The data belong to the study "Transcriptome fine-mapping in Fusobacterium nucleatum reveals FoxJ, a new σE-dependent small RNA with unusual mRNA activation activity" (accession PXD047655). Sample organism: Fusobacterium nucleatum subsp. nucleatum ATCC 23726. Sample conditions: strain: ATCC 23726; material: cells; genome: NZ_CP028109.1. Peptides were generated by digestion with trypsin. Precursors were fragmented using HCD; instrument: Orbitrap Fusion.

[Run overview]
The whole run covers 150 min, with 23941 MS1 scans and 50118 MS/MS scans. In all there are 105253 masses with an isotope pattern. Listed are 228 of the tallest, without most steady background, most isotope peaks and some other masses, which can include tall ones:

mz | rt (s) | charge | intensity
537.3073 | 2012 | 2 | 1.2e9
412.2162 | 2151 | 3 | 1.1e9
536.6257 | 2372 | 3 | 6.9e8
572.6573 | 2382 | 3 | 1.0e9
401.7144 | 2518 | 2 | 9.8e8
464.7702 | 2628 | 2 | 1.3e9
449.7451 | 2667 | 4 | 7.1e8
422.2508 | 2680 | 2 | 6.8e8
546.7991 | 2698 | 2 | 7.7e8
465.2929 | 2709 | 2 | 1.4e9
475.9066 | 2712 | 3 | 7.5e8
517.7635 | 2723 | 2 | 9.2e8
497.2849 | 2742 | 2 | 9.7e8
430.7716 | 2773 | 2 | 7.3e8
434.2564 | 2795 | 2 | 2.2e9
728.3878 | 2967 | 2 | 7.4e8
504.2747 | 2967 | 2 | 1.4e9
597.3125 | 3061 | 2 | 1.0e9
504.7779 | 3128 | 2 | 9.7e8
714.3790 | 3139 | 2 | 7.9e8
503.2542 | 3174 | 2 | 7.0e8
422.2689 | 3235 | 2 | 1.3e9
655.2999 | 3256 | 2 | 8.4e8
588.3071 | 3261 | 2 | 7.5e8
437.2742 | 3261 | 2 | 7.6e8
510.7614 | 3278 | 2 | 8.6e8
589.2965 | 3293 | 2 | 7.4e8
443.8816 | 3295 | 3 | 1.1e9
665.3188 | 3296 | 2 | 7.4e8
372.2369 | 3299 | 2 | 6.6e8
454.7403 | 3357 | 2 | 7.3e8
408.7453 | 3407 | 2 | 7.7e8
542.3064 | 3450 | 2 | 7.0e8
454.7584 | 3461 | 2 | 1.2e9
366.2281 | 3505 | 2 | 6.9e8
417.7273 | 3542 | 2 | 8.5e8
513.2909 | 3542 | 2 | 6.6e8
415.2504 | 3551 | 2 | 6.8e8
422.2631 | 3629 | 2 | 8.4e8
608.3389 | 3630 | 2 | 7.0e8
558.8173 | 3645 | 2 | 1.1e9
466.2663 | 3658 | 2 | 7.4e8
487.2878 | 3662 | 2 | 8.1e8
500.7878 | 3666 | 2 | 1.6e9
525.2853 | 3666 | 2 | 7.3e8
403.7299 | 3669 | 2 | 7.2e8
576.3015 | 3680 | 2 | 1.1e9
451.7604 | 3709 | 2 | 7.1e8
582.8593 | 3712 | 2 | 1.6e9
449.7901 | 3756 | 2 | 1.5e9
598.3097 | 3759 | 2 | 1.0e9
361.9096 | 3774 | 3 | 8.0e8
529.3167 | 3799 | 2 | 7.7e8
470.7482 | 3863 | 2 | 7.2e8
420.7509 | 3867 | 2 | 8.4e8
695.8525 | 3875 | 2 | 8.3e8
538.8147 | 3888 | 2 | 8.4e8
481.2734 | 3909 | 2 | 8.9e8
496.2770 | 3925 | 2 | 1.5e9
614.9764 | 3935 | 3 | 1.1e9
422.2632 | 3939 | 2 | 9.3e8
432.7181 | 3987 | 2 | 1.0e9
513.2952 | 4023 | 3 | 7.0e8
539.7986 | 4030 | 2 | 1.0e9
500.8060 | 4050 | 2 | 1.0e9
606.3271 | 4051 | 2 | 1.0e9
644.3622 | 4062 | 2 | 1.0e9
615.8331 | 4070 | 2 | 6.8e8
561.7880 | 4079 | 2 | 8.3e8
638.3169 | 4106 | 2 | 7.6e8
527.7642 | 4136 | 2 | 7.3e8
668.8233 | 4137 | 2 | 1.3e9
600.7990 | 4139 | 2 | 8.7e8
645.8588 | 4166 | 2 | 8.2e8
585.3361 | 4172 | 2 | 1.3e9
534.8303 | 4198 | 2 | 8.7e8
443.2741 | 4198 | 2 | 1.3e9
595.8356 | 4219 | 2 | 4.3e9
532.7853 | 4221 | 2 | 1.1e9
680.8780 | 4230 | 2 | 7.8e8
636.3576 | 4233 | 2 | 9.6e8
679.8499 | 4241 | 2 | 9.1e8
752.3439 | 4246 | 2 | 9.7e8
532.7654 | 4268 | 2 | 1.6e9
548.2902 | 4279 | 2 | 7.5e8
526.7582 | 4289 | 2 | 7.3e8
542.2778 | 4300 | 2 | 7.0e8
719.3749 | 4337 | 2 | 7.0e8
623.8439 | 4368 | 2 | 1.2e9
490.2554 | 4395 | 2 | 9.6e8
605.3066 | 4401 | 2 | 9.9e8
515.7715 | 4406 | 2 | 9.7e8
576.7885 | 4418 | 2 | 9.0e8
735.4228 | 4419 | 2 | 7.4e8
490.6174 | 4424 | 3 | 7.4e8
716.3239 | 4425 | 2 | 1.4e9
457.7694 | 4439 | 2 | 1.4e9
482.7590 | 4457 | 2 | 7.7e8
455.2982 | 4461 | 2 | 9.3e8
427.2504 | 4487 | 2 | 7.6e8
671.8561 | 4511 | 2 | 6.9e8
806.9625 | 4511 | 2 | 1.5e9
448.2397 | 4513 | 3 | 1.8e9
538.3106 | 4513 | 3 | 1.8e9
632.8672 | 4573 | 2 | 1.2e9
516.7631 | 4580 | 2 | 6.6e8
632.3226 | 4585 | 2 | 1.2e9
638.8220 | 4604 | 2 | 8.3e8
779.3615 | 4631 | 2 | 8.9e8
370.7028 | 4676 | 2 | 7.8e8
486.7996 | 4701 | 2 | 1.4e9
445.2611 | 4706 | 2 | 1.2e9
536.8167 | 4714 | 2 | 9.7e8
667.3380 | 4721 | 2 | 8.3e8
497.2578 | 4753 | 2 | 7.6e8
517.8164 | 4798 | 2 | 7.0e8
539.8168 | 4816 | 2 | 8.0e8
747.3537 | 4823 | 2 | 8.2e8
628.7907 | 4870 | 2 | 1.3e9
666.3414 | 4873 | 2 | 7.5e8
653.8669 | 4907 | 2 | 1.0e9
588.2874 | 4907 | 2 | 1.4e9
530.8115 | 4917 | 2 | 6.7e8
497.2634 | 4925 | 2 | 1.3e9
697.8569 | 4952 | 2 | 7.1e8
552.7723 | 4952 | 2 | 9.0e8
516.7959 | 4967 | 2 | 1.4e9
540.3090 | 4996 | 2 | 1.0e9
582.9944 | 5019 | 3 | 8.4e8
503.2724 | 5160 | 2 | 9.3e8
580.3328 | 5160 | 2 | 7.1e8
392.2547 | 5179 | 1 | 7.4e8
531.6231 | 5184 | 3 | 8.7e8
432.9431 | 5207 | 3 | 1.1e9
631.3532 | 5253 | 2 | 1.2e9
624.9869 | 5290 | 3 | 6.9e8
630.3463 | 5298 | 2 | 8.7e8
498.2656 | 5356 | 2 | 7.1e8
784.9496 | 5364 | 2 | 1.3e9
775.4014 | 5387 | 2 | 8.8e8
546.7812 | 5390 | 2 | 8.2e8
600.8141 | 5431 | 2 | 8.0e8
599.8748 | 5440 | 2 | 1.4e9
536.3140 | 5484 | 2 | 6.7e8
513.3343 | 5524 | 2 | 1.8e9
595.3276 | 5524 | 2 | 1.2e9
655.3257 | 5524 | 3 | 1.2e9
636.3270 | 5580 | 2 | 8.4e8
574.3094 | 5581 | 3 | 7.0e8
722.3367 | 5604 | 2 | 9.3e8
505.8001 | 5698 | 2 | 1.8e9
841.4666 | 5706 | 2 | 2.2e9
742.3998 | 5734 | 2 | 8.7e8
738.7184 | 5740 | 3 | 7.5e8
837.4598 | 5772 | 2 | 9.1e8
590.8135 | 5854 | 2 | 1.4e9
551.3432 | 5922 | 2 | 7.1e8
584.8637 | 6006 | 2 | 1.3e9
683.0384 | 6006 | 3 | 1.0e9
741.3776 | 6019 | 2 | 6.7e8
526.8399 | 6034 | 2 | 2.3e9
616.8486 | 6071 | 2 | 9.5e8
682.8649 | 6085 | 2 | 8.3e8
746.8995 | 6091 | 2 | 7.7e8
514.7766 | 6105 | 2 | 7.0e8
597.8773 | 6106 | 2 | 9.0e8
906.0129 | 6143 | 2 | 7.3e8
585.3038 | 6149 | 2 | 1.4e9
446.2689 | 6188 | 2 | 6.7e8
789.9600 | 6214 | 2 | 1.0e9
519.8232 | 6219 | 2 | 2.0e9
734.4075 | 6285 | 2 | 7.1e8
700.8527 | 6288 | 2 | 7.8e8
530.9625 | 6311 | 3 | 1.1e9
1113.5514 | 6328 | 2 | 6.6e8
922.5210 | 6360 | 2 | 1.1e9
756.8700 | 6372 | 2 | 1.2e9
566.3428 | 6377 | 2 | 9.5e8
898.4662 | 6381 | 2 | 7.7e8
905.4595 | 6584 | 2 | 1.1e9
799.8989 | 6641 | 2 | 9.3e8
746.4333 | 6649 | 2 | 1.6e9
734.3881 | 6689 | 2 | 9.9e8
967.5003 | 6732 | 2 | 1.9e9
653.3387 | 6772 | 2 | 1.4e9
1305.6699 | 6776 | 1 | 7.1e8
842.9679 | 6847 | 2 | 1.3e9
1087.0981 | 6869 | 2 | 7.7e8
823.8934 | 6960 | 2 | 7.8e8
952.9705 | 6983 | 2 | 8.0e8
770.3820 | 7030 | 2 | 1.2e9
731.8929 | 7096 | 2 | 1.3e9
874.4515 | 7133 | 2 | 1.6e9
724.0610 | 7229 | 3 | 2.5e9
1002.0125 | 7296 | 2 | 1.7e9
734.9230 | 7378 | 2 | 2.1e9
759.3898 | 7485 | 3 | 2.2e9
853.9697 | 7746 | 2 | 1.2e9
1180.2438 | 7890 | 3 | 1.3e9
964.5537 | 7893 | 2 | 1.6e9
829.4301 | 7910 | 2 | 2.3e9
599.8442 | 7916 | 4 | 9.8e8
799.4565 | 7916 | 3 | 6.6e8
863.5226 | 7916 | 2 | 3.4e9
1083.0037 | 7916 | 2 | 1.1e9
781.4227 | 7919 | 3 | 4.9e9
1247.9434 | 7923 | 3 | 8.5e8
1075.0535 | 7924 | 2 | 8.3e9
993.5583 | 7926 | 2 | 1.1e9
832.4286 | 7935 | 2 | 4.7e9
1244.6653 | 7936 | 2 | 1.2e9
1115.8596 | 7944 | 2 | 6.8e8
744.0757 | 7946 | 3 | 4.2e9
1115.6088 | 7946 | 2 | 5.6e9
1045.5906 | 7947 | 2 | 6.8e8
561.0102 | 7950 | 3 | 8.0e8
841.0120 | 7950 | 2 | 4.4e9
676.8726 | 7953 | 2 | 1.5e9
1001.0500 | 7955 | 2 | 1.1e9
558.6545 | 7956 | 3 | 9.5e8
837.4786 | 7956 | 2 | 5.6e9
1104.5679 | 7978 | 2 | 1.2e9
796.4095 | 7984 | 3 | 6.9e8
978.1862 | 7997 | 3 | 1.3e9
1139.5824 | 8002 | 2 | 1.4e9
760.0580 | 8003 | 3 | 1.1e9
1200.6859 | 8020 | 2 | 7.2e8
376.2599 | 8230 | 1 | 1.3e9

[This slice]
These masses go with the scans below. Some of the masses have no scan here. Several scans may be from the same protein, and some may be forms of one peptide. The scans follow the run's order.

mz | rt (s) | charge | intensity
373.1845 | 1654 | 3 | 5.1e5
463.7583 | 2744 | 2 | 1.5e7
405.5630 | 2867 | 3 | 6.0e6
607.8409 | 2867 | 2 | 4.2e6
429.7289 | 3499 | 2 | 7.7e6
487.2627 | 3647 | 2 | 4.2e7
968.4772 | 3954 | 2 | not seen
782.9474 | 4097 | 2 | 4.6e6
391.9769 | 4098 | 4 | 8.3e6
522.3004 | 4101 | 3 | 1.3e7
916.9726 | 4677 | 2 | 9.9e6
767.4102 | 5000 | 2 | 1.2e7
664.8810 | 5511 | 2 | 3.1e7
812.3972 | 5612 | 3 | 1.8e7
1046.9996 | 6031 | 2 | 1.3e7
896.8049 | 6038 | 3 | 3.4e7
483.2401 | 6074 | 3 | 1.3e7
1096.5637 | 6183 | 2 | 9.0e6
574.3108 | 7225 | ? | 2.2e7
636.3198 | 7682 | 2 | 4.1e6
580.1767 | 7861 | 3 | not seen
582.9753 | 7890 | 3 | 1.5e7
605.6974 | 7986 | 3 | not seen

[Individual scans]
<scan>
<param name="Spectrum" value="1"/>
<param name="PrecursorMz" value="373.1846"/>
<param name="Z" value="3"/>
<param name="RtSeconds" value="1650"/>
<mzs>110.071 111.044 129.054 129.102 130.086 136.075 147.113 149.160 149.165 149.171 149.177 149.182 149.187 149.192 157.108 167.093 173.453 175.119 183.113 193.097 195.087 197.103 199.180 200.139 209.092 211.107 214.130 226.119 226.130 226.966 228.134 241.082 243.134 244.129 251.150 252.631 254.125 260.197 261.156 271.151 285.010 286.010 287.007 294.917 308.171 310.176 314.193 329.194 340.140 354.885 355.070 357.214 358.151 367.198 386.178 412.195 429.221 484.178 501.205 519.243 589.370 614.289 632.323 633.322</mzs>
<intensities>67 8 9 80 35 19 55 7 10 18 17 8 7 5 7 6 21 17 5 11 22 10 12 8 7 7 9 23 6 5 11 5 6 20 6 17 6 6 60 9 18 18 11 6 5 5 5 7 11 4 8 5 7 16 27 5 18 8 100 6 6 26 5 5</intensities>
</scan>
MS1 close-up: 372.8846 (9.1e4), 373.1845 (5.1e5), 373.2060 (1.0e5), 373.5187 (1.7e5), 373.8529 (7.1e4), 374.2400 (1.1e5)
Likeliest peptide: RNDDIHGYK
How sure: secure, 99%
Also possible: none
Fragment ions: {"imm. H": 110.071, "y(1)-H2O": 129.102, "y(1)-NH3": 130.086, "imm. Y": 136.075, "y(1)": 147.113, "y(4)(2+)": 252.631, "b(2)-NH3": 254.125, "b(2)": 271.151, "internal IHG": 308.171, "y(2)": 310.176, "internal HGY": 358.151, "y(3)": 367.198, "b(3)": 386.178, "b(4)-NH3": 484.178, "b(4)": 501.205, "b(5)": 614.289}

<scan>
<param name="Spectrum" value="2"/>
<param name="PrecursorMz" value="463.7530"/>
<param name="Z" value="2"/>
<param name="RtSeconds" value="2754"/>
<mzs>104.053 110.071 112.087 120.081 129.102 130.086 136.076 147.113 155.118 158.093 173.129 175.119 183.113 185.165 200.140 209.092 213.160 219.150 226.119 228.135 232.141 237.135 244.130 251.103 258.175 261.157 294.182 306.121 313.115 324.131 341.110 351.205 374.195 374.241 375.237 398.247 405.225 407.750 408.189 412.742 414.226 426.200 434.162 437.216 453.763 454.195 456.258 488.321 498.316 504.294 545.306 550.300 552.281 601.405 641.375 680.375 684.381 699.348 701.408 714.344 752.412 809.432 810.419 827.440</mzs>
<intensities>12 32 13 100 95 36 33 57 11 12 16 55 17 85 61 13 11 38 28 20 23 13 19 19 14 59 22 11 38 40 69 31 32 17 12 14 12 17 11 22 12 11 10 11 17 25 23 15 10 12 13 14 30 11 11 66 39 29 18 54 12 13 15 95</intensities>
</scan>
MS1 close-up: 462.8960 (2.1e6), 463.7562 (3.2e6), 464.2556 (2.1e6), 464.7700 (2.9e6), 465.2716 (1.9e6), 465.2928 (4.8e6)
Likeliest peptide: none found

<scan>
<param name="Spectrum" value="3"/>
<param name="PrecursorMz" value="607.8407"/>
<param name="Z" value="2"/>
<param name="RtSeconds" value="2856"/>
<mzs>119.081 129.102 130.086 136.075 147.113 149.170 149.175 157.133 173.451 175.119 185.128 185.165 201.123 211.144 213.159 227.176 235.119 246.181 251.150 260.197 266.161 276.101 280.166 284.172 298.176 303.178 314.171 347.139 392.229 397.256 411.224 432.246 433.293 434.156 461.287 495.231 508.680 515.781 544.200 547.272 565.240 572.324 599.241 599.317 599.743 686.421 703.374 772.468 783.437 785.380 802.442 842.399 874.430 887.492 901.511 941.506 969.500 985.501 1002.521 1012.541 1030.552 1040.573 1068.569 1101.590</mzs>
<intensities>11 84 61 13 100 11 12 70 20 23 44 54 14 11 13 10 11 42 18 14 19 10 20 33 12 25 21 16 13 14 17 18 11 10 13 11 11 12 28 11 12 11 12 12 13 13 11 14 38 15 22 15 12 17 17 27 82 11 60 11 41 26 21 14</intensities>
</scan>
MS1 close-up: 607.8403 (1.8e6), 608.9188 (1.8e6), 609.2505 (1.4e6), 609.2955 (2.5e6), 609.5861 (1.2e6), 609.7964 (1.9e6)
Likeliest peptide: IVDDENRIIK
How sure: secure, 99%
Also possible: none
Fragment ions: {"y(1)-H2O": 129.102, "y(1)-NH3": 130.086, "y(1)": 147.113, "a(2)": 185.165, "b(2)": 213.159, "y(2)": 260.197, "y(6)": 772.468, "b(7)": 842.399, "y(7)": 887.492, "y(8)-NH3": 985.501, "y(8)": 1002.521, "a(9)": 1040.573, "b(9)": 1068.569, "y(9)": 1101.590}

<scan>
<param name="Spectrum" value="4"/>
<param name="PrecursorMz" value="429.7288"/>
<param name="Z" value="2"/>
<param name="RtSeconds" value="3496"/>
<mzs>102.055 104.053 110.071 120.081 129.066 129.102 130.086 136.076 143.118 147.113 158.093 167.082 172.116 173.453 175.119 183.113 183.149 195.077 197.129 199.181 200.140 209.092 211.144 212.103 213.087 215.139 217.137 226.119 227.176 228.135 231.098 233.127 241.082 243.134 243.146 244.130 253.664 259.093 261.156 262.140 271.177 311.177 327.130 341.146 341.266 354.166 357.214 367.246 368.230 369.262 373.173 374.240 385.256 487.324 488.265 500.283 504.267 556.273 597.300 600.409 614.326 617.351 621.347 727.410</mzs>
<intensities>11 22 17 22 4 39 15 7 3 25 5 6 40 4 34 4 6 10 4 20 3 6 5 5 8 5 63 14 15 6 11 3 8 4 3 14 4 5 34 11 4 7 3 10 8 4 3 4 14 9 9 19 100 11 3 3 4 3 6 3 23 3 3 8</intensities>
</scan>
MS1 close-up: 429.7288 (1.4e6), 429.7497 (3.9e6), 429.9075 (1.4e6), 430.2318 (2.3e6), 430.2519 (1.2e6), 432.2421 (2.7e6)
Likeliest peptide: MINDPLR
How sure: secure, 99%
Also possible: none
Fragment ions: {"imm. M": 104.053, "y(1)-NH3": 158.093, "y(1)": 175.119, "a(2)": 217.137, "y(2)-NH3": 271.177, "internal NDP": 327.130, "y(3)-H2O": 367.246, "y(3)-NH3": 368.230, "y(3)": 385.256, "y(4)": 500.283, "y(5)-NH3": 597.300, "y(5)": 614.326, "y(6)": 727.410}

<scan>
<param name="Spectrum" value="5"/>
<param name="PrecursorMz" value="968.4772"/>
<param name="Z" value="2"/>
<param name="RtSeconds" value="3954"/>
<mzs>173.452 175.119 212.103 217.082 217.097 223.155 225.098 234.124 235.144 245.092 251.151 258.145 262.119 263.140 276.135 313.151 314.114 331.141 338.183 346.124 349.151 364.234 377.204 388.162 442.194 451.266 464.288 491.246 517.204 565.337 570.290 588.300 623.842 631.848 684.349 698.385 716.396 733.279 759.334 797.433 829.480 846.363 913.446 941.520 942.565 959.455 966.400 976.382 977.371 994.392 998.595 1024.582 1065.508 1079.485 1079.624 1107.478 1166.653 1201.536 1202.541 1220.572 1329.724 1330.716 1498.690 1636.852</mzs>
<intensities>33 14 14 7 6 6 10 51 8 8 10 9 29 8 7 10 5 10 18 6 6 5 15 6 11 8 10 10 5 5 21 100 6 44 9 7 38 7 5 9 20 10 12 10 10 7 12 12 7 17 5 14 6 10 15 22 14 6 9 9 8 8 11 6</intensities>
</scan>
Likeliest peptide: NFSEEYSHIIKPNTEK
How sure: secure, 99%
Also possible: none
Fragment ions: {"internal PN": 212.103, "internal SE": 217.082, "internal HI-CO": 223.155, "internal SH": 225.098, "a(2)": 234.124, "b(2)-NH3": 245.092, "internal HI": 251.151, "y(2)-H2O": 258.145, "b(2)": 262.119, "internal PNT": 313.151, "b(3)-H2O": 331.141, "internal SHI": 338.183, "internal SEE": 346.124, "b(3)": 349.151, "internal HII": 364.234, "y(3)": 377.204, "internal YSH": 388.162, "internal PNTE": 442.194, "internal SHII": 451.266, "y(4)": 491.246, "internal EYSH": 517.204, "y(5)-H2O": 570.290, "y(5)": 588.300, "y(6)-H2O": 698.385, "y(6)": 716.396, "y(7)": 829.480, "y(8)": 942.565, "a(8)": 966.400, "b(8)-H2O": 976.382, "b(8)-NH3": 977.371, "b(8)": 994.392, "a(9)": 1079.485, "y(9)": 1079.624, "b(9)": 1107.478, "y(10)": 1166.653, "b(10)-H2O": 1202.541, "b(10)": 1220.572, "y(11)": 1329.724, "y(11) iso1": 1330.716}

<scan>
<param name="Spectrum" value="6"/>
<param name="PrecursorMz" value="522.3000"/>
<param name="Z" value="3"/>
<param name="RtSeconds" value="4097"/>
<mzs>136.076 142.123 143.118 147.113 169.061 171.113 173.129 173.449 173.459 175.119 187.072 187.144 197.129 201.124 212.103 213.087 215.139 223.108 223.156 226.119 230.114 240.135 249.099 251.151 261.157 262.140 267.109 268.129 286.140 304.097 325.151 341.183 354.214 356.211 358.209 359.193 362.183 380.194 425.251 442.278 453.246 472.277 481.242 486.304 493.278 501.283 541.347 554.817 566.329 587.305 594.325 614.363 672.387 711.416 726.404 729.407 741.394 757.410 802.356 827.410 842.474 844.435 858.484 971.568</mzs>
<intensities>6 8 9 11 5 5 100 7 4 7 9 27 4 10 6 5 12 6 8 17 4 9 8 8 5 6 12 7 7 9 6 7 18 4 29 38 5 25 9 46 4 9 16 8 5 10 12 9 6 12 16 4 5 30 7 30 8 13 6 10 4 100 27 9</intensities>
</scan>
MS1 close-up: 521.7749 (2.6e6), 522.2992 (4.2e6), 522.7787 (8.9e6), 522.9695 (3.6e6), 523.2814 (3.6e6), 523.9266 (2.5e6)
Likeliest peptide: ITIEHIFPQKPNK
How sure: secure, 99%
Also possible: none
Fragment ions: {"y(1)": 147.113, "a(2)": 187.144, "b(2)-H2O": 197.129, "b(2)": 215.139, "y(2)": 261.157, "y(3)-NH3": 341.183, "internal PQK": 354.214, "y(6)(2+)": 356.211, "y(3)": 358.209, "internal IEH-H2O": 362.183, "internal IEH": 380.194, "internal TIEH": 481.242, "y(4)": 486.304, "internal IEHI": 493.278, "internal FPQK": 501.283, "y(9)(2+)": 554.817, "a(5)": 566.329, "b(5)": 594.325, "y(5)": 614.363, "y(6)": 711.416, "y(12)(2+)": 726.404, "y(7)": 858.484, "y(8)": 971.568}
Probable co-eluting peptide: EGVGIDLPDK (2+, m/z 521.78): b(2) 187.072, y(2) 262.140, b(3) 286.140, y(3) 359.193, y(4) 472.277, y(5) 587.305, y(7) 757.410

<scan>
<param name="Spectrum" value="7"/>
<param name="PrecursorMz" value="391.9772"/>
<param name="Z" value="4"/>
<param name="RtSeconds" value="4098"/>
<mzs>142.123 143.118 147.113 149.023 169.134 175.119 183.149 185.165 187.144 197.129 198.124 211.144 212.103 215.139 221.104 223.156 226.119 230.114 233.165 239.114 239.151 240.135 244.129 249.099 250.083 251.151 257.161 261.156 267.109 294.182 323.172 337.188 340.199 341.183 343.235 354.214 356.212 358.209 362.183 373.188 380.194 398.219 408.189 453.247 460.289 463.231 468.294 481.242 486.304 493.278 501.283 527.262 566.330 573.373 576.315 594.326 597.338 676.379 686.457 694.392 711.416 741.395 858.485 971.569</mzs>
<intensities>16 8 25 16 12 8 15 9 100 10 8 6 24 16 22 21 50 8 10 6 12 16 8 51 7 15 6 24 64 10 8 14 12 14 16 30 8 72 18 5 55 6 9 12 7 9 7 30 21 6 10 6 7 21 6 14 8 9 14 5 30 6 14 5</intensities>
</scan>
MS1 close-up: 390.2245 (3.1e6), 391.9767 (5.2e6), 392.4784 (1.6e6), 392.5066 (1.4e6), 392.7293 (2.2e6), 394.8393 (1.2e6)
The same neutral mass as scan 6, in a different charge state and at about the same time. Recurring here: that scan's y(1), y(2), y(3), y(4), y(6), y(6)(2+), y(7) and y(8).
Likeliest peptide: ITIEHIFPQKPNK
How sure: secure, 99%
Also possible: none
Fragment ions: {"y(1)": 147.113, "a(2)": 187.144, "b(2)-H2O": 197.129, "b(2)": 215.139, "y(2)-NH3": 244.129, "y(2)": 261.156, "y(3)-H2O": 340.199, "y(3)-NH3": 341.183, "internal PQK": 354.214, "y(6)(2+)": 356.212, "y(3)": 358.209, "internal IEH-H2O": 362.183, "internal FPQ": 373.188, "internal IEH": 380.194, "internal HIF": 398.219, "y(4)-H2O": 468.294, "internal TIEH": 481.242, "y(4)": 486.304, "internal IEHI": 493.278, "internal FPQK": 501.283, "internal EHIF": 527.262, "a(5)": 566.330, "b(5)-H2O": 576.315, "b(5)": 594.326, "y(5)-NH3": 597.338, "y(6)-NH3": 694.392, "y(6)": 711.416, "y(7)": 858.485, "y(8)": 971.569}

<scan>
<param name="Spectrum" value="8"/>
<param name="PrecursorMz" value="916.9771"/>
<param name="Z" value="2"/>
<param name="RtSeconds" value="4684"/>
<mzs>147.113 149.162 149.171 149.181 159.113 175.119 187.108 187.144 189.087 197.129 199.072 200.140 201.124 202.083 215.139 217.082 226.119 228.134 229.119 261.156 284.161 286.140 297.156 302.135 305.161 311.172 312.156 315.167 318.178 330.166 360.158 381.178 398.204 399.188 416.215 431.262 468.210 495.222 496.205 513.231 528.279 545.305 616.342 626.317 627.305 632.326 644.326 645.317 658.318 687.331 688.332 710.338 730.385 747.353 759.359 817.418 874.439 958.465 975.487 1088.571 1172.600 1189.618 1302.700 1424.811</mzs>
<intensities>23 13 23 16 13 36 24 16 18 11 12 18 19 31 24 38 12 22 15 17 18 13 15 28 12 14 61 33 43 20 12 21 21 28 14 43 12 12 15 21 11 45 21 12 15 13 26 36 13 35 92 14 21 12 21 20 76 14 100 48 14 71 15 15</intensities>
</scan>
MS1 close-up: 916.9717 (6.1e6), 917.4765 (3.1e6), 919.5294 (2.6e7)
Likeliest peptide: DTISNLTLTGSNANLGNK
How sure: probable, 90%
Also possible: none
Fragment ions: {"y(1)": 147.113, "internal TI-CO": 187.144, "a(2)": 189.087, "internal TI-H2O": 197.129, "b(2)-H2O": 199.072, "internal NL-CO": 200.140, "internal IS": 201.124, "internal SN": 202.083, "internal TI": 215.139, "b(2)": 217.082, "internal NL": 228.134, "y(2)": 261.156, "internal ISN-H2O": 297.156, "b(3)-H2O": 312.156, "internal ISN": 315.167, "y(3)": 318.178, "b(3)": 330.166, "b(4)-H2O": 399.188, "internal TISN": 416.215, "y(4)": 431.262, "b(5)-H2O": 513.231, "y(5)-NH3": 528.279, "y(5)": 545.305, "y(6)": 616.342, "b(6)-H2O": 626.317, "b(6)-NH3": 627.305, "b(6)": 644.326, "y(7)": 730.385, "y(8)": 817.418, "y(9)": 874.439, "y(10)-NH3": 958.465, "y(10)": 975.487, "y(11)": 1088.571, "y(12)-NH3": 1172.600, "y(12)": 1189.618, "y(13)": 1302.700}

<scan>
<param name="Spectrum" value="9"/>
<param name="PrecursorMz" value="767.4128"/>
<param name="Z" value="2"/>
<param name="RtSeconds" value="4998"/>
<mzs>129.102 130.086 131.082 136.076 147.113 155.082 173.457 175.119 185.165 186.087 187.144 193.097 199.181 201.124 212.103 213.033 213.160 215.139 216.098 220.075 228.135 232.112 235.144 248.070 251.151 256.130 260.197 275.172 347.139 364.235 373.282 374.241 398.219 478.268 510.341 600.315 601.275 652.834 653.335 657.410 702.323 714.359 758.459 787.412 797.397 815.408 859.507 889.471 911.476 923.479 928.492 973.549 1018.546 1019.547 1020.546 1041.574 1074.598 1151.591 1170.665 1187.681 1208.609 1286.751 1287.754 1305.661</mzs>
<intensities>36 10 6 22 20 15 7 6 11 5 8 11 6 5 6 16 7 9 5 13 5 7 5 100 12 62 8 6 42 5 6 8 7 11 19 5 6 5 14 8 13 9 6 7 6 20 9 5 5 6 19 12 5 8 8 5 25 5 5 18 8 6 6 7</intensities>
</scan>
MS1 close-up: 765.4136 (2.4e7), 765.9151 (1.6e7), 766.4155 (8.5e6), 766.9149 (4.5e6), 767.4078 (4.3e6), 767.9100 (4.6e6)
Likeliest peptide: SC[Carbamidomethyl]VLTNTTFHLIK
How sure: secure, 99%
Also possible: none
Fragment ions: {"y(1)-H2O": 129.102, "y(1)-NH3": 130.086, "y(1)": 147.113, "internal VL-CO": 185.165, "internal LT-CO": 187.144, "internal VL": 213.160, "internal LT": 215.139, "internal TN": 216.098, "a(2)": 220.075, "b(2)": 248.070, "internal HL": 251.151, "y(2)": 260.197, "b(3)": 347.139, "internal HLI": 364.235, "y(3)": 373.282, "internal FHL": 398.219, "y(4)": 510.341, "y(5)": 657.410, "y(6)": 758.459, "y(7)": 859.507, "y(8)": 973.549, "y(9)": 1074.598, "y(10)-NH3": 1170.665, "y(10)": 1187.681, "y(11)": 1286.751, "y(11) iso1": 1287.754}

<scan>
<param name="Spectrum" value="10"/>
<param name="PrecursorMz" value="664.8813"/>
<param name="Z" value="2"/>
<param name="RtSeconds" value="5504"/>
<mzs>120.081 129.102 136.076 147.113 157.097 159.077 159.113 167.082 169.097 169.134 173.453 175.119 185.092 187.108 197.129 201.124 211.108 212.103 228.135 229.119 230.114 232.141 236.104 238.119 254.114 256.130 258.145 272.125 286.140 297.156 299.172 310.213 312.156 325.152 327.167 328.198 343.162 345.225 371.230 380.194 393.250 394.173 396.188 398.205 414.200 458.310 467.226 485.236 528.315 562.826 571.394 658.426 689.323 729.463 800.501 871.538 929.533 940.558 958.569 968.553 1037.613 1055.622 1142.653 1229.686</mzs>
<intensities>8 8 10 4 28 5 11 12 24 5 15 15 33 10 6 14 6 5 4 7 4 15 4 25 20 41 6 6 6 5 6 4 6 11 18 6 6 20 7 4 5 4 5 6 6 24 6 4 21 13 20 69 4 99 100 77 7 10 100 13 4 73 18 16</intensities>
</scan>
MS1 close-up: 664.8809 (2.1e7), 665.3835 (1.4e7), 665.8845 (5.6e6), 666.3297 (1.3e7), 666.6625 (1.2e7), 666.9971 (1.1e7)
Likeliest peptide: VSSPSAAASLILGR
How sure: secure, 99%
Also possible: none
Fragment ions: {"internal SP-CO": 157.097, "internal SA": 159.077, "a(2)": 159.113, "internal SP-H2O": 167.082, "b(2)-H2O": 169.097, "y(1)": 175.119, "internal SP": 185.092, "b(2)": 187.108, "internal SL": 201.124, "internal SAA-H2O": 212.103, "internal SAA": 230.114, "y(2)": 232.141, "internal SSP-H2O": 254.114, "b(3)-H2O": 256.130, "internal SSP": 272.125, "internal PSAA": 327.167, "y(3)-NH3": 328.198, "internal SPSA": 343.162, "y(3)": 345.225, "internal PSAAA": 398.205, "y(4)": 458.310, "internal PSAAAS": 485.236, "y(11)(2+)": 528.315, "y(12)-H2O(2+)": 562.826, "y(5)": 571.394, "y(6)": 658.426, "y(7)": 729.463, "y(8)": 800.501, "y(9)": 871.538, "y(10)-H2O": 940.558, "y(10)": 958.569, "y(11)-H2O": 1037.613, "y(11)": 1055.622, "y(12)": 1142.653, "y(13)": 1229.686}

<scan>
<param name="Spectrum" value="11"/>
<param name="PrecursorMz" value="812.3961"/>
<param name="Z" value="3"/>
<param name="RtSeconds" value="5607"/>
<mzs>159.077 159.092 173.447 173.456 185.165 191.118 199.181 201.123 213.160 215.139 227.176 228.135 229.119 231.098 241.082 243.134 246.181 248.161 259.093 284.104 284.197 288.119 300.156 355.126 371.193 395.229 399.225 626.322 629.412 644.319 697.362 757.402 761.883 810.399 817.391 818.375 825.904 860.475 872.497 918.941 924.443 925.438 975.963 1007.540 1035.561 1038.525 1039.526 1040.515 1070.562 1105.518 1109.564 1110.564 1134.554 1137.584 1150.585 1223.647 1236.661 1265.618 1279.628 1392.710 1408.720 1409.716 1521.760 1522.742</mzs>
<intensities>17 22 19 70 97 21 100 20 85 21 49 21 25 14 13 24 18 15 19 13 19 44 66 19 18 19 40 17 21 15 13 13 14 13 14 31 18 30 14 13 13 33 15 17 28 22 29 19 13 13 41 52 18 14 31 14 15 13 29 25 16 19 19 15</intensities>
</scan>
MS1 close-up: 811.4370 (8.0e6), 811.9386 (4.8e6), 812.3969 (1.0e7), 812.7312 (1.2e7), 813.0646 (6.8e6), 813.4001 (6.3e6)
Likeliest peptide: ILEENWEELEDYQDRNIVK
How sure: secure, 99%
Also possible: none
Fragment ions: {"imm. W": 159.092, "a(2)": 199.181, "b(2)": 227.176, "y(2)": 246.181, "y(5)": 629.412, "y(13)-NH3(2+)": 817.391, "y(13)(2+)": 825.904, "y(7)": 872.497, "y(14)(2+)": 918.941, "y(15)(2+)": 975.963, "y(8)": 1035.561, "y(9)": 1150.585, "y(10)": 1279.628, "y(11)": 1392.710, "y(12)": 1521.760}

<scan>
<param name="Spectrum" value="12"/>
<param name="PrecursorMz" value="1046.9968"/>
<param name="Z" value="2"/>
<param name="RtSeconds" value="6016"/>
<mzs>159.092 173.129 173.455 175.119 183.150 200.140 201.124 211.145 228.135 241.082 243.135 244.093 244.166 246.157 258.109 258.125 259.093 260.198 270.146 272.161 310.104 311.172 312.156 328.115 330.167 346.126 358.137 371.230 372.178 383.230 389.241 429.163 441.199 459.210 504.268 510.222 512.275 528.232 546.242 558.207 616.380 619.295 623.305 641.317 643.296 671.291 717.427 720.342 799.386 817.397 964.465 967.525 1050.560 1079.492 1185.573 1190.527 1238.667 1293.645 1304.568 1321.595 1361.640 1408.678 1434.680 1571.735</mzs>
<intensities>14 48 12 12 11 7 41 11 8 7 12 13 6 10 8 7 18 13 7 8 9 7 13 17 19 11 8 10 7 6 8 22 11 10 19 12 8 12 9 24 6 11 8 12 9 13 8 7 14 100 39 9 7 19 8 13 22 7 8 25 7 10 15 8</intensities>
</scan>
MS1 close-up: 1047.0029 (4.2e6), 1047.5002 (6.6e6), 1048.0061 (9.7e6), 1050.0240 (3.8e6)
Likeliest peptide: SLEESLLNQDFPTDDELK
How sure: secure, 99%
Also possible: none
Fragment ions: {"a(2)": 173.129, "internal LN-CO": 200.140, "b(2)": 201.124, "internal LN": 228.135, "internal EE-H2O": 241.082, "internal LE": 243.135, "internal QD": 244.093, "internal EE": 259.093, "y(2)": 260.198, "b(3)-H2O": 312.156, "internal EES-H2O": 328.115, "b(3)": 330.167, "internal EES": 346.126, "internal NQD": 358.137, "y(3)-H2O": 371.230, "internal LEE": 372.178, "y(3)": 389.241, "internal PTDD": 429.163, "b(4)-H2O": 441.199, "b(4)": 459.210, "y(4)": 504.268, "b(5)-H2O": 528.232, "b(5)": 546.242, "internal PTDDE": 558.207, "y(5)": 619.295, "b(6)-H2O": 641.317, "internal PTDDEL": 671.291, "y(6)": 720.342, "y(7)-H2O": 799.386, "y(7)": 817.397, "y(8)": 964.465, "y(9)": 1079.492, "y(10)-NH3": 1190.527, "y(11)-NH3": 1304.568, "y(11)": 1321.595, "y(12)": 1434.680, "b(14)-H2O": 1571.735}

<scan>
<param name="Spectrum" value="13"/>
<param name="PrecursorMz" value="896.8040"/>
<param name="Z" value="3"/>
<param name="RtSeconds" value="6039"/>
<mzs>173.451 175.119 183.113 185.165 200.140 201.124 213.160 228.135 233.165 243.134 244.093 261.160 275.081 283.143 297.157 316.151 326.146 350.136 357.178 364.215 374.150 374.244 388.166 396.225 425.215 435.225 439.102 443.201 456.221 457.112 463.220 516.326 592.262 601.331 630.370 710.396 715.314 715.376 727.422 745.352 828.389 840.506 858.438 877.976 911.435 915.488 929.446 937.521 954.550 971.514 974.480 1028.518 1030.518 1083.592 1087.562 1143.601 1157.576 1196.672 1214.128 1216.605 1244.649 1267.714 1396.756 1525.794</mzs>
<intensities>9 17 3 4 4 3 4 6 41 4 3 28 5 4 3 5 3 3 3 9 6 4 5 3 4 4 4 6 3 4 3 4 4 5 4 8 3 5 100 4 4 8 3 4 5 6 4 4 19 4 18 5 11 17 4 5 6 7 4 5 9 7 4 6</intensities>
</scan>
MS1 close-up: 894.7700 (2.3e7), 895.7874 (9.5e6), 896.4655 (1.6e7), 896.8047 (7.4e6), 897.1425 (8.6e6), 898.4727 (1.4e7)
Likeliest peptide: none found
A peptide near this m/z would explain some peaks: FLLNC[Carbamidomethyl]VWTKEEALENIPNNVKR (3+, m/z 896.47): y(1) 175.119, b(2) 261.160, b(3) 374.244, y(4) 516.326, y(5) 630.370, y(6) 727.422, y(7) 840.506, y(8) 954.550, y(9) 1083.592, y(10) 1196.672, y(11) 1267.714, y(12) 1396.756, y(13) 1525.794

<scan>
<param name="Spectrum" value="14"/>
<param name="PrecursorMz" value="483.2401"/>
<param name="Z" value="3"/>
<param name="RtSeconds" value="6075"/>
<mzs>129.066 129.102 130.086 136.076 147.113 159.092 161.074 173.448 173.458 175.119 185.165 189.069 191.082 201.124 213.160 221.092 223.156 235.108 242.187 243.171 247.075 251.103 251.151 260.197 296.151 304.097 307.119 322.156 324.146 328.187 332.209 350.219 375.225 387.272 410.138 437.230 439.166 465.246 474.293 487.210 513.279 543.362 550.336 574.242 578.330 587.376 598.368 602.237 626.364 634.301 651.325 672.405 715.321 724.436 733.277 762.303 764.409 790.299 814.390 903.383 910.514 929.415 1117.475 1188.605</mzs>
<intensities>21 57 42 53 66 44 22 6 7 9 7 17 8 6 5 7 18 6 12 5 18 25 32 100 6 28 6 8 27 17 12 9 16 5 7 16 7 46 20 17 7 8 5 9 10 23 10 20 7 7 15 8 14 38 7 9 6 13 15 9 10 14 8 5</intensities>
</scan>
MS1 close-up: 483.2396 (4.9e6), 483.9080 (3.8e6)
Likeliest peptide: AGMDYWHLVDLK
How sure: secure, 99%
Also possible: none
Fragment ions: {"b(2)": 129.066, "y(1)-H2O": 129.102, "y(1)-NH3": 130.086, "imm. Y": 136.076, "y(1)": 147.113, "imm. W": 159.092, "internal GM-CO": 161.074, "internal LV-CO": 185.165, "internal GM": 189.069, "internal LV": 213.160, "internal HL-CO": 223.156, "y(2)-H2O": 242.187, "y(2)-NH3": 243.171, "internal MD": 247.075, "internal HL": 251.151, "y(2)": 260.197, "internal WH-CO": 296.151, "internal GMD": 304.097, "internal WH": 324.146, "internal LVD": 328.187, "internal HLV": 350.219, "y(3)": 375.225, "internal MDY": 410.138, "internal WHL": 437.230, "internal HLVD": 465.246, "y(4)": 474.293, "internal YWH": 487.210, "y(5)": 587.376, "internal DYWH": 602.237, "y(10)-H2O(2+)": 651.325, "y(6)": 724.436, "y(7)": 910.514, "y(9)": 1188.605}

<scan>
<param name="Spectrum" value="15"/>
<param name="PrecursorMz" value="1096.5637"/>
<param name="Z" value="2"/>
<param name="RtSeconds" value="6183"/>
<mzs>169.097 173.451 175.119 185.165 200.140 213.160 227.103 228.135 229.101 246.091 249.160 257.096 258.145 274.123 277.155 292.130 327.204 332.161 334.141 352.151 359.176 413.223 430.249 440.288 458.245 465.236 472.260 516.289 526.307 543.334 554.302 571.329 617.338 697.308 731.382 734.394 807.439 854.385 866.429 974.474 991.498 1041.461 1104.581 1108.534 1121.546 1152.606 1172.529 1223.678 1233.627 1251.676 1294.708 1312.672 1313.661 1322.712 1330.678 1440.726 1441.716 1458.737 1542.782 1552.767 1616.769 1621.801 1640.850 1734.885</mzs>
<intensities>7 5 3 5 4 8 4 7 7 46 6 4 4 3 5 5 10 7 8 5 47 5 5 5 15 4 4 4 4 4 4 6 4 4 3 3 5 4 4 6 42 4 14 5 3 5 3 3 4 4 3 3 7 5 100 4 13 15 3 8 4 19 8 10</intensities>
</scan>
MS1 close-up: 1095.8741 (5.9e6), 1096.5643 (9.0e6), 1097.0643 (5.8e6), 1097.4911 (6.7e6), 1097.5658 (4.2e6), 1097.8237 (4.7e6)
Likeliest peptide: MNIVLYQPEIPYNTGNIGR
How sure: secure, 99%
Also possible: none
Fragment ions: {"y(1)": 175.119, "internal IV-CO": 185.165, "internal NI-CO": 200.140, "internal IV": 213.160, "internal PE": 227.103, "internal NI": 228.135, "b(2)": 246.091, "internal LY-CO": 249.160, "internal LY": 277.155, "internal YQ": 292.130, "internal NIV": 327.204, "b(3)": 359.176, "a(4)": 430.249, "internal NIVL": 440.288, "b(4)": 458.245, "y(5)": 516.289, "a(5)": 543.334, "b(5)-NH3": 554.302, "b(5)": 571.329, "y(6)": 617.338, "y(7)": 731.382, "b(6)": 734.394, "y(9)-NH3": 974.474, "y(9)": 991.498, "y(10)": 1104.581, "y(11)": 1233.627, "y(12)-H2O": 1312.672, "y(12)-NH3": 1313.661, "y(12)": 1330.678, "y(13)-H2O": 1440.726, "y(13)-NH3": 1441.716, "y(13)": 1458.737, "y(14)": 1621.801, "y(15)": 1734.885}
Probable co-eluting peptide: STYLVSRPTFVAC[Carbamidomethyl]SVPAYLNQYDM[Oxidation]TSGLK (3+, m/z 1095.54): b(3) 352.151, b(4) 465.236, b(7) 807.439, b(10) 1152.606, y(10) 1172.529, b(11) 1251.676, b(12) 1322.712, y(14) 1616.769

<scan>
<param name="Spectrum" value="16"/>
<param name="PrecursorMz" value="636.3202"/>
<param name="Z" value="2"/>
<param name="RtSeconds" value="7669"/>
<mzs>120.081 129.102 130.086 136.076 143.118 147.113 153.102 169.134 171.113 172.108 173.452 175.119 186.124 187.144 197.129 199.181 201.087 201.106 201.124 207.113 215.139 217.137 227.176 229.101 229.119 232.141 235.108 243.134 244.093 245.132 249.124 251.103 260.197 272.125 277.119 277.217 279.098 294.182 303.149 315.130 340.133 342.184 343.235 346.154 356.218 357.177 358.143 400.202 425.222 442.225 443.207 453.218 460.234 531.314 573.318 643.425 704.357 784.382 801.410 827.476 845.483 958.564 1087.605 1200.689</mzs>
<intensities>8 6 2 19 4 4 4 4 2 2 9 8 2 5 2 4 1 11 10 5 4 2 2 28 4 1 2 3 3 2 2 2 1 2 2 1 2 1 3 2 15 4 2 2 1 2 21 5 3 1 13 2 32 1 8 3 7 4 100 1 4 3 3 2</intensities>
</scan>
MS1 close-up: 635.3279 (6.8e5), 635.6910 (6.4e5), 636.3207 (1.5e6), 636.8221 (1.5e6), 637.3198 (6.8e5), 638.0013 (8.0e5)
Likeliest peptide: C[Pyro-carbamidomethyl]ITIPMIPMGR
How sure: favoured, 70%
Also possible: something unlisted - outside chance, 30%
Fragment ions: {"y(1)": 175.119, "internal IT-CO": 187.144, "internal IT-H2O": 197.129, "internal IT": 215.139, "internal MI-CO": 217.137, "a(2)": 229.101, "y(2)": 232.141, "internal MI": 245.132, "b(3)-H2O": 340.133, "internal IPM": 342.184, "y(3)-NH3": 346.154, "b(3)": 358.143, "y(4)-H2O": 442.225, "y(4)-NH3": 443.207, "b(4)-H2O": 453.218, "y(4)": 460.234, "y(5)": 573.318, "y(6)": 704.357, "y(7)-NH3": 784.382, "y(7)": 801.410}

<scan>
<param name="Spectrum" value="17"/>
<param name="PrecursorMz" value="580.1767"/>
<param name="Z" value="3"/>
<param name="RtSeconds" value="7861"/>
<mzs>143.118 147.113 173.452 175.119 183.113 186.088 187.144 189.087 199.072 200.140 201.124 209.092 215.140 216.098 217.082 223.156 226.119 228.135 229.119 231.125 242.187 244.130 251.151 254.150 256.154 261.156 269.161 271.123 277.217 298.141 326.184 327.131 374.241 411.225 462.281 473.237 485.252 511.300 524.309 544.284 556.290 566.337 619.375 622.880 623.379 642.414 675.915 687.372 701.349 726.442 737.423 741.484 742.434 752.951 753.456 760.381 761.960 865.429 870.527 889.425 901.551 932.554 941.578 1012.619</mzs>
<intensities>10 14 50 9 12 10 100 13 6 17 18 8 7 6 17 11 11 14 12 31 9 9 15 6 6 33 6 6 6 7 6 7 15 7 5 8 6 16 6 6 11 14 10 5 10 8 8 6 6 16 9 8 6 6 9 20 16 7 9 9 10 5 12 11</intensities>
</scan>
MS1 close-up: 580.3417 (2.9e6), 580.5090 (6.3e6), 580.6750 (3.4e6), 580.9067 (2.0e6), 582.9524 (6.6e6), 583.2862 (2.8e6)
Likeliest peptide: not identified

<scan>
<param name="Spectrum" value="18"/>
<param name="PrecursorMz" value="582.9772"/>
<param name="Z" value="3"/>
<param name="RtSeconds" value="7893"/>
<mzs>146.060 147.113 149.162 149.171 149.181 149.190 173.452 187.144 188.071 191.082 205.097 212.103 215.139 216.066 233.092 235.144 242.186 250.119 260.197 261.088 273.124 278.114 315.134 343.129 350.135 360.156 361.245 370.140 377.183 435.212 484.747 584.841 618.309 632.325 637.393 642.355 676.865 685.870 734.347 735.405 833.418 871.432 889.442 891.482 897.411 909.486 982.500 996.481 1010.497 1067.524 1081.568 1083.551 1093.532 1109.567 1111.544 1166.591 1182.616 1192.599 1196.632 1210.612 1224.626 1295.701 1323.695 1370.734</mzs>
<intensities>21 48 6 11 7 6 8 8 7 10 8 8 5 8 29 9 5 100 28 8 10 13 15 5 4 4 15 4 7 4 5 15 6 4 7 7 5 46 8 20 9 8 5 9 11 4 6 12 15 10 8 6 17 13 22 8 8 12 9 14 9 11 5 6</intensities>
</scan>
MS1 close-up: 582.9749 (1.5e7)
Likeliest peptide: NYVSDFIRDYLTLK
How sure: probable, 90%
Also possible: none
Fragment ions: {"y(1)": 147.113, "internal LT-CO": 187.144, "internal LT": 215.139, "y(2)-H2O": 242.186, "a(2)": 250.119, "y(2)": 260.197, "b(2)-NH3": 261.088, "b(2)": 278.114, "internal SDF": 350.135, "b(3)-NH3": 360.156, "y(3)": 361.245, "b(3)": 377.183, "y(9)(2+)": 584.841, "y(5)": 637.393, "y(10)(2+)": 642.355, "y(11)-H2O(2+)": 676.865, "y(11)(2+)": 685.870, "y(12)(2+)": 735.405, "y(11)": 1370.734}

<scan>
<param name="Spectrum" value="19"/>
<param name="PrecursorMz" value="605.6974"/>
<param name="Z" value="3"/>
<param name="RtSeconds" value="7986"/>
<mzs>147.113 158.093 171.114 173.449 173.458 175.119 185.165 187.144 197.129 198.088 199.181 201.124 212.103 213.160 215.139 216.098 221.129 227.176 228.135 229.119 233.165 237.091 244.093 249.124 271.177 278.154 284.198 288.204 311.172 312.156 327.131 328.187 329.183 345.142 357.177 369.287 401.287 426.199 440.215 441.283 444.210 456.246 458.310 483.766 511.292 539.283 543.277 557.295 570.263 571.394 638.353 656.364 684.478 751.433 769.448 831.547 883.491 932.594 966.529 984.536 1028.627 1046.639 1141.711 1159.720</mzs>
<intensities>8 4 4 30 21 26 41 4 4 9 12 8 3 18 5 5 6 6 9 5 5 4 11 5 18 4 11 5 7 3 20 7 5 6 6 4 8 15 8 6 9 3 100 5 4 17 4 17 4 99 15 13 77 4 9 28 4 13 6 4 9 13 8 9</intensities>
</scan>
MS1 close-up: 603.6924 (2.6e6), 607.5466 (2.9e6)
Likeliest peptide: VLDQTVINTFLIGILR
How sure: secure, 99%
Also possible: none
Fragment ions: {"y(1)-NH3": 158.093, "internal IG": 171.114, "y(1)": 175.119, "a(2)": 185.165, "internal NT-H2O": 198.088, "internal LI-CO": 199.181, "internal TV": 201.124, "b(2)": 213.160, "internal NT": 216.098, "internal TF-CO": 221.129, "internal LI": 227.176, "internal IN": 228.135, "internal LD": 229.119, "internal DQ": 244.093, "internal TF": 249.124, "y(2)-NH3": 271.177, "internal LIG": 284.198, "y(2)": 288.204, "internal QTV-H2O": 311.172, "internal DQT-H2O": 327.131, "b(3)": 328.187, "internal QTV": 329.183, "internal DQT": 345.142, "internal LDQ": 357.177, "y(3)": 401.287, "y(4)-NH3": 441.283, "internal DQTV": 444.210, "b(4)": 456.246, "y(4)": 458.310, "b(5)-H2O": 539.283, "b(5)": 557.295, "y(5)": 571.394, "b(6)-H2O": 638.353, "b(6)": 656.364, "y(6)": 684.478, "b(7)-H2O": 751.433, "b(7)": 769.448, "y(7)": 831.547, "b(8)": 883.491, "y(8)": 932.594, "b(9)-H2O": 966.529, "b(9)": 984.536, "y(9)-H2O": 1028.627, "y(9)": 1046.639, "y(10)-H2O": 1141.711, "y(10)": 1159.720}

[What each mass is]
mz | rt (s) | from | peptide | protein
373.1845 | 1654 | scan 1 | RNDDIHGYK | DUF4357 domain-containing protein (D5RDP3)
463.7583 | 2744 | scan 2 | no label | -
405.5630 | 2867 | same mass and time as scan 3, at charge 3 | IVDDENRIIK | Uncharacterized protein (A0A133NUJ7)
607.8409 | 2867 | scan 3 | IVDDENRIIK | Uncharacterized protein (A0A133NUJ7)
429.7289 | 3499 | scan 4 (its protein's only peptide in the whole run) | MINDPLR | eutL (rests on one peptide)
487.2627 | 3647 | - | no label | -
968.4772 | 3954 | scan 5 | NFSEEYSHIIKPNTEK | DUF4357 domain-containing protein (D5RDP3)
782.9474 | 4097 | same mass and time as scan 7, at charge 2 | ITIEHIFPQKPNK | DUF4357 domain-containing protein (D5RDP3)
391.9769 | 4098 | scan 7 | ITIEHIFPQKPNK | DUF4357 domain-containing protein (D5RDP3)
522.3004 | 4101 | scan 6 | ITIEHIFPQKPNK | DUF4357 domain-containing protein (D5RDP3)
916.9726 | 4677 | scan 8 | DTISNLTLTGSNANLGNK | DUF4357 domain-containing protein (D5RDP3)
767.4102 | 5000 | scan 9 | SC[Carbamidomethyl]VLTNTTFHLIK | Putative tRNA (cytidine(34)-2'-O)-methyltransferase (D5RDS6)
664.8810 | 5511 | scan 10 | VSSPSAAASLILGR | DUF4357 domain-containing protein (D5RDP3)
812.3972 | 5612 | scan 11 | ILEENWEELEDYQDRNIVK | DUF4357 domain-containing protein (D5RDP3)
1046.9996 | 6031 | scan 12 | SLEESLLNQDFPTDDELK | DUF4357 domain-containing protein (D5RDP3)
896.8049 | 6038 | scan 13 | no label | -
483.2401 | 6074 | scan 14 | AGMDYWHLVDLK | Putative tRNA (cytidine(34)-2'-O)-methyltransferase (D5RDS6)
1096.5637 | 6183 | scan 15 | MNIVLYQPEIPYNTGNIGR | Putative tRNA (cytidine(34)-2'-O)-methyltransferase (D5RDS6)
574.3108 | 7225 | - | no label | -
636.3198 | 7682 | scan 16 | C[Pyro-carbamidomethyl]ITIPMIPMGR (uncertain) | Putative tRNA (cytidine(34)-2'-O)-methyltransferase (D5RDS6), if the peptide is right
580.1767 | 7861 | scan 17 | no label | -
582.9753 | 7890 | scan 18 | NYVSDFIRDYLTLK | DUF4357 domain-containing protein (D5RDP3)
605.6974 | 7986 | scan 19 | VLDQTVINTFLIGILR | DUF4357 domain-containing protein (D5RDP3)

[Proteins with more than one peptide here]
- Scans 1, 5, 6, 7, 8, 10, 11, 12, 18 and 19: 9 peptides of DUF4357 domain-containing protein (HMPREF0397_1328, D5RDP3). These scans cover residues 139-157, 256-269, 300-315, 328-343, 399-416, 454-466, 485-502, 508-516 and 637-650 of its 671 residues.
- Scans 9, 14 and 15: 3 peptides of Putative tRNA (cytidine(34)-2'-O)-methyltransferase (HMPREF0397_1361, D5RDS6). These scans cover residues 1-32 and 46-57 of its 150 residues. Scan 16 may belong here too.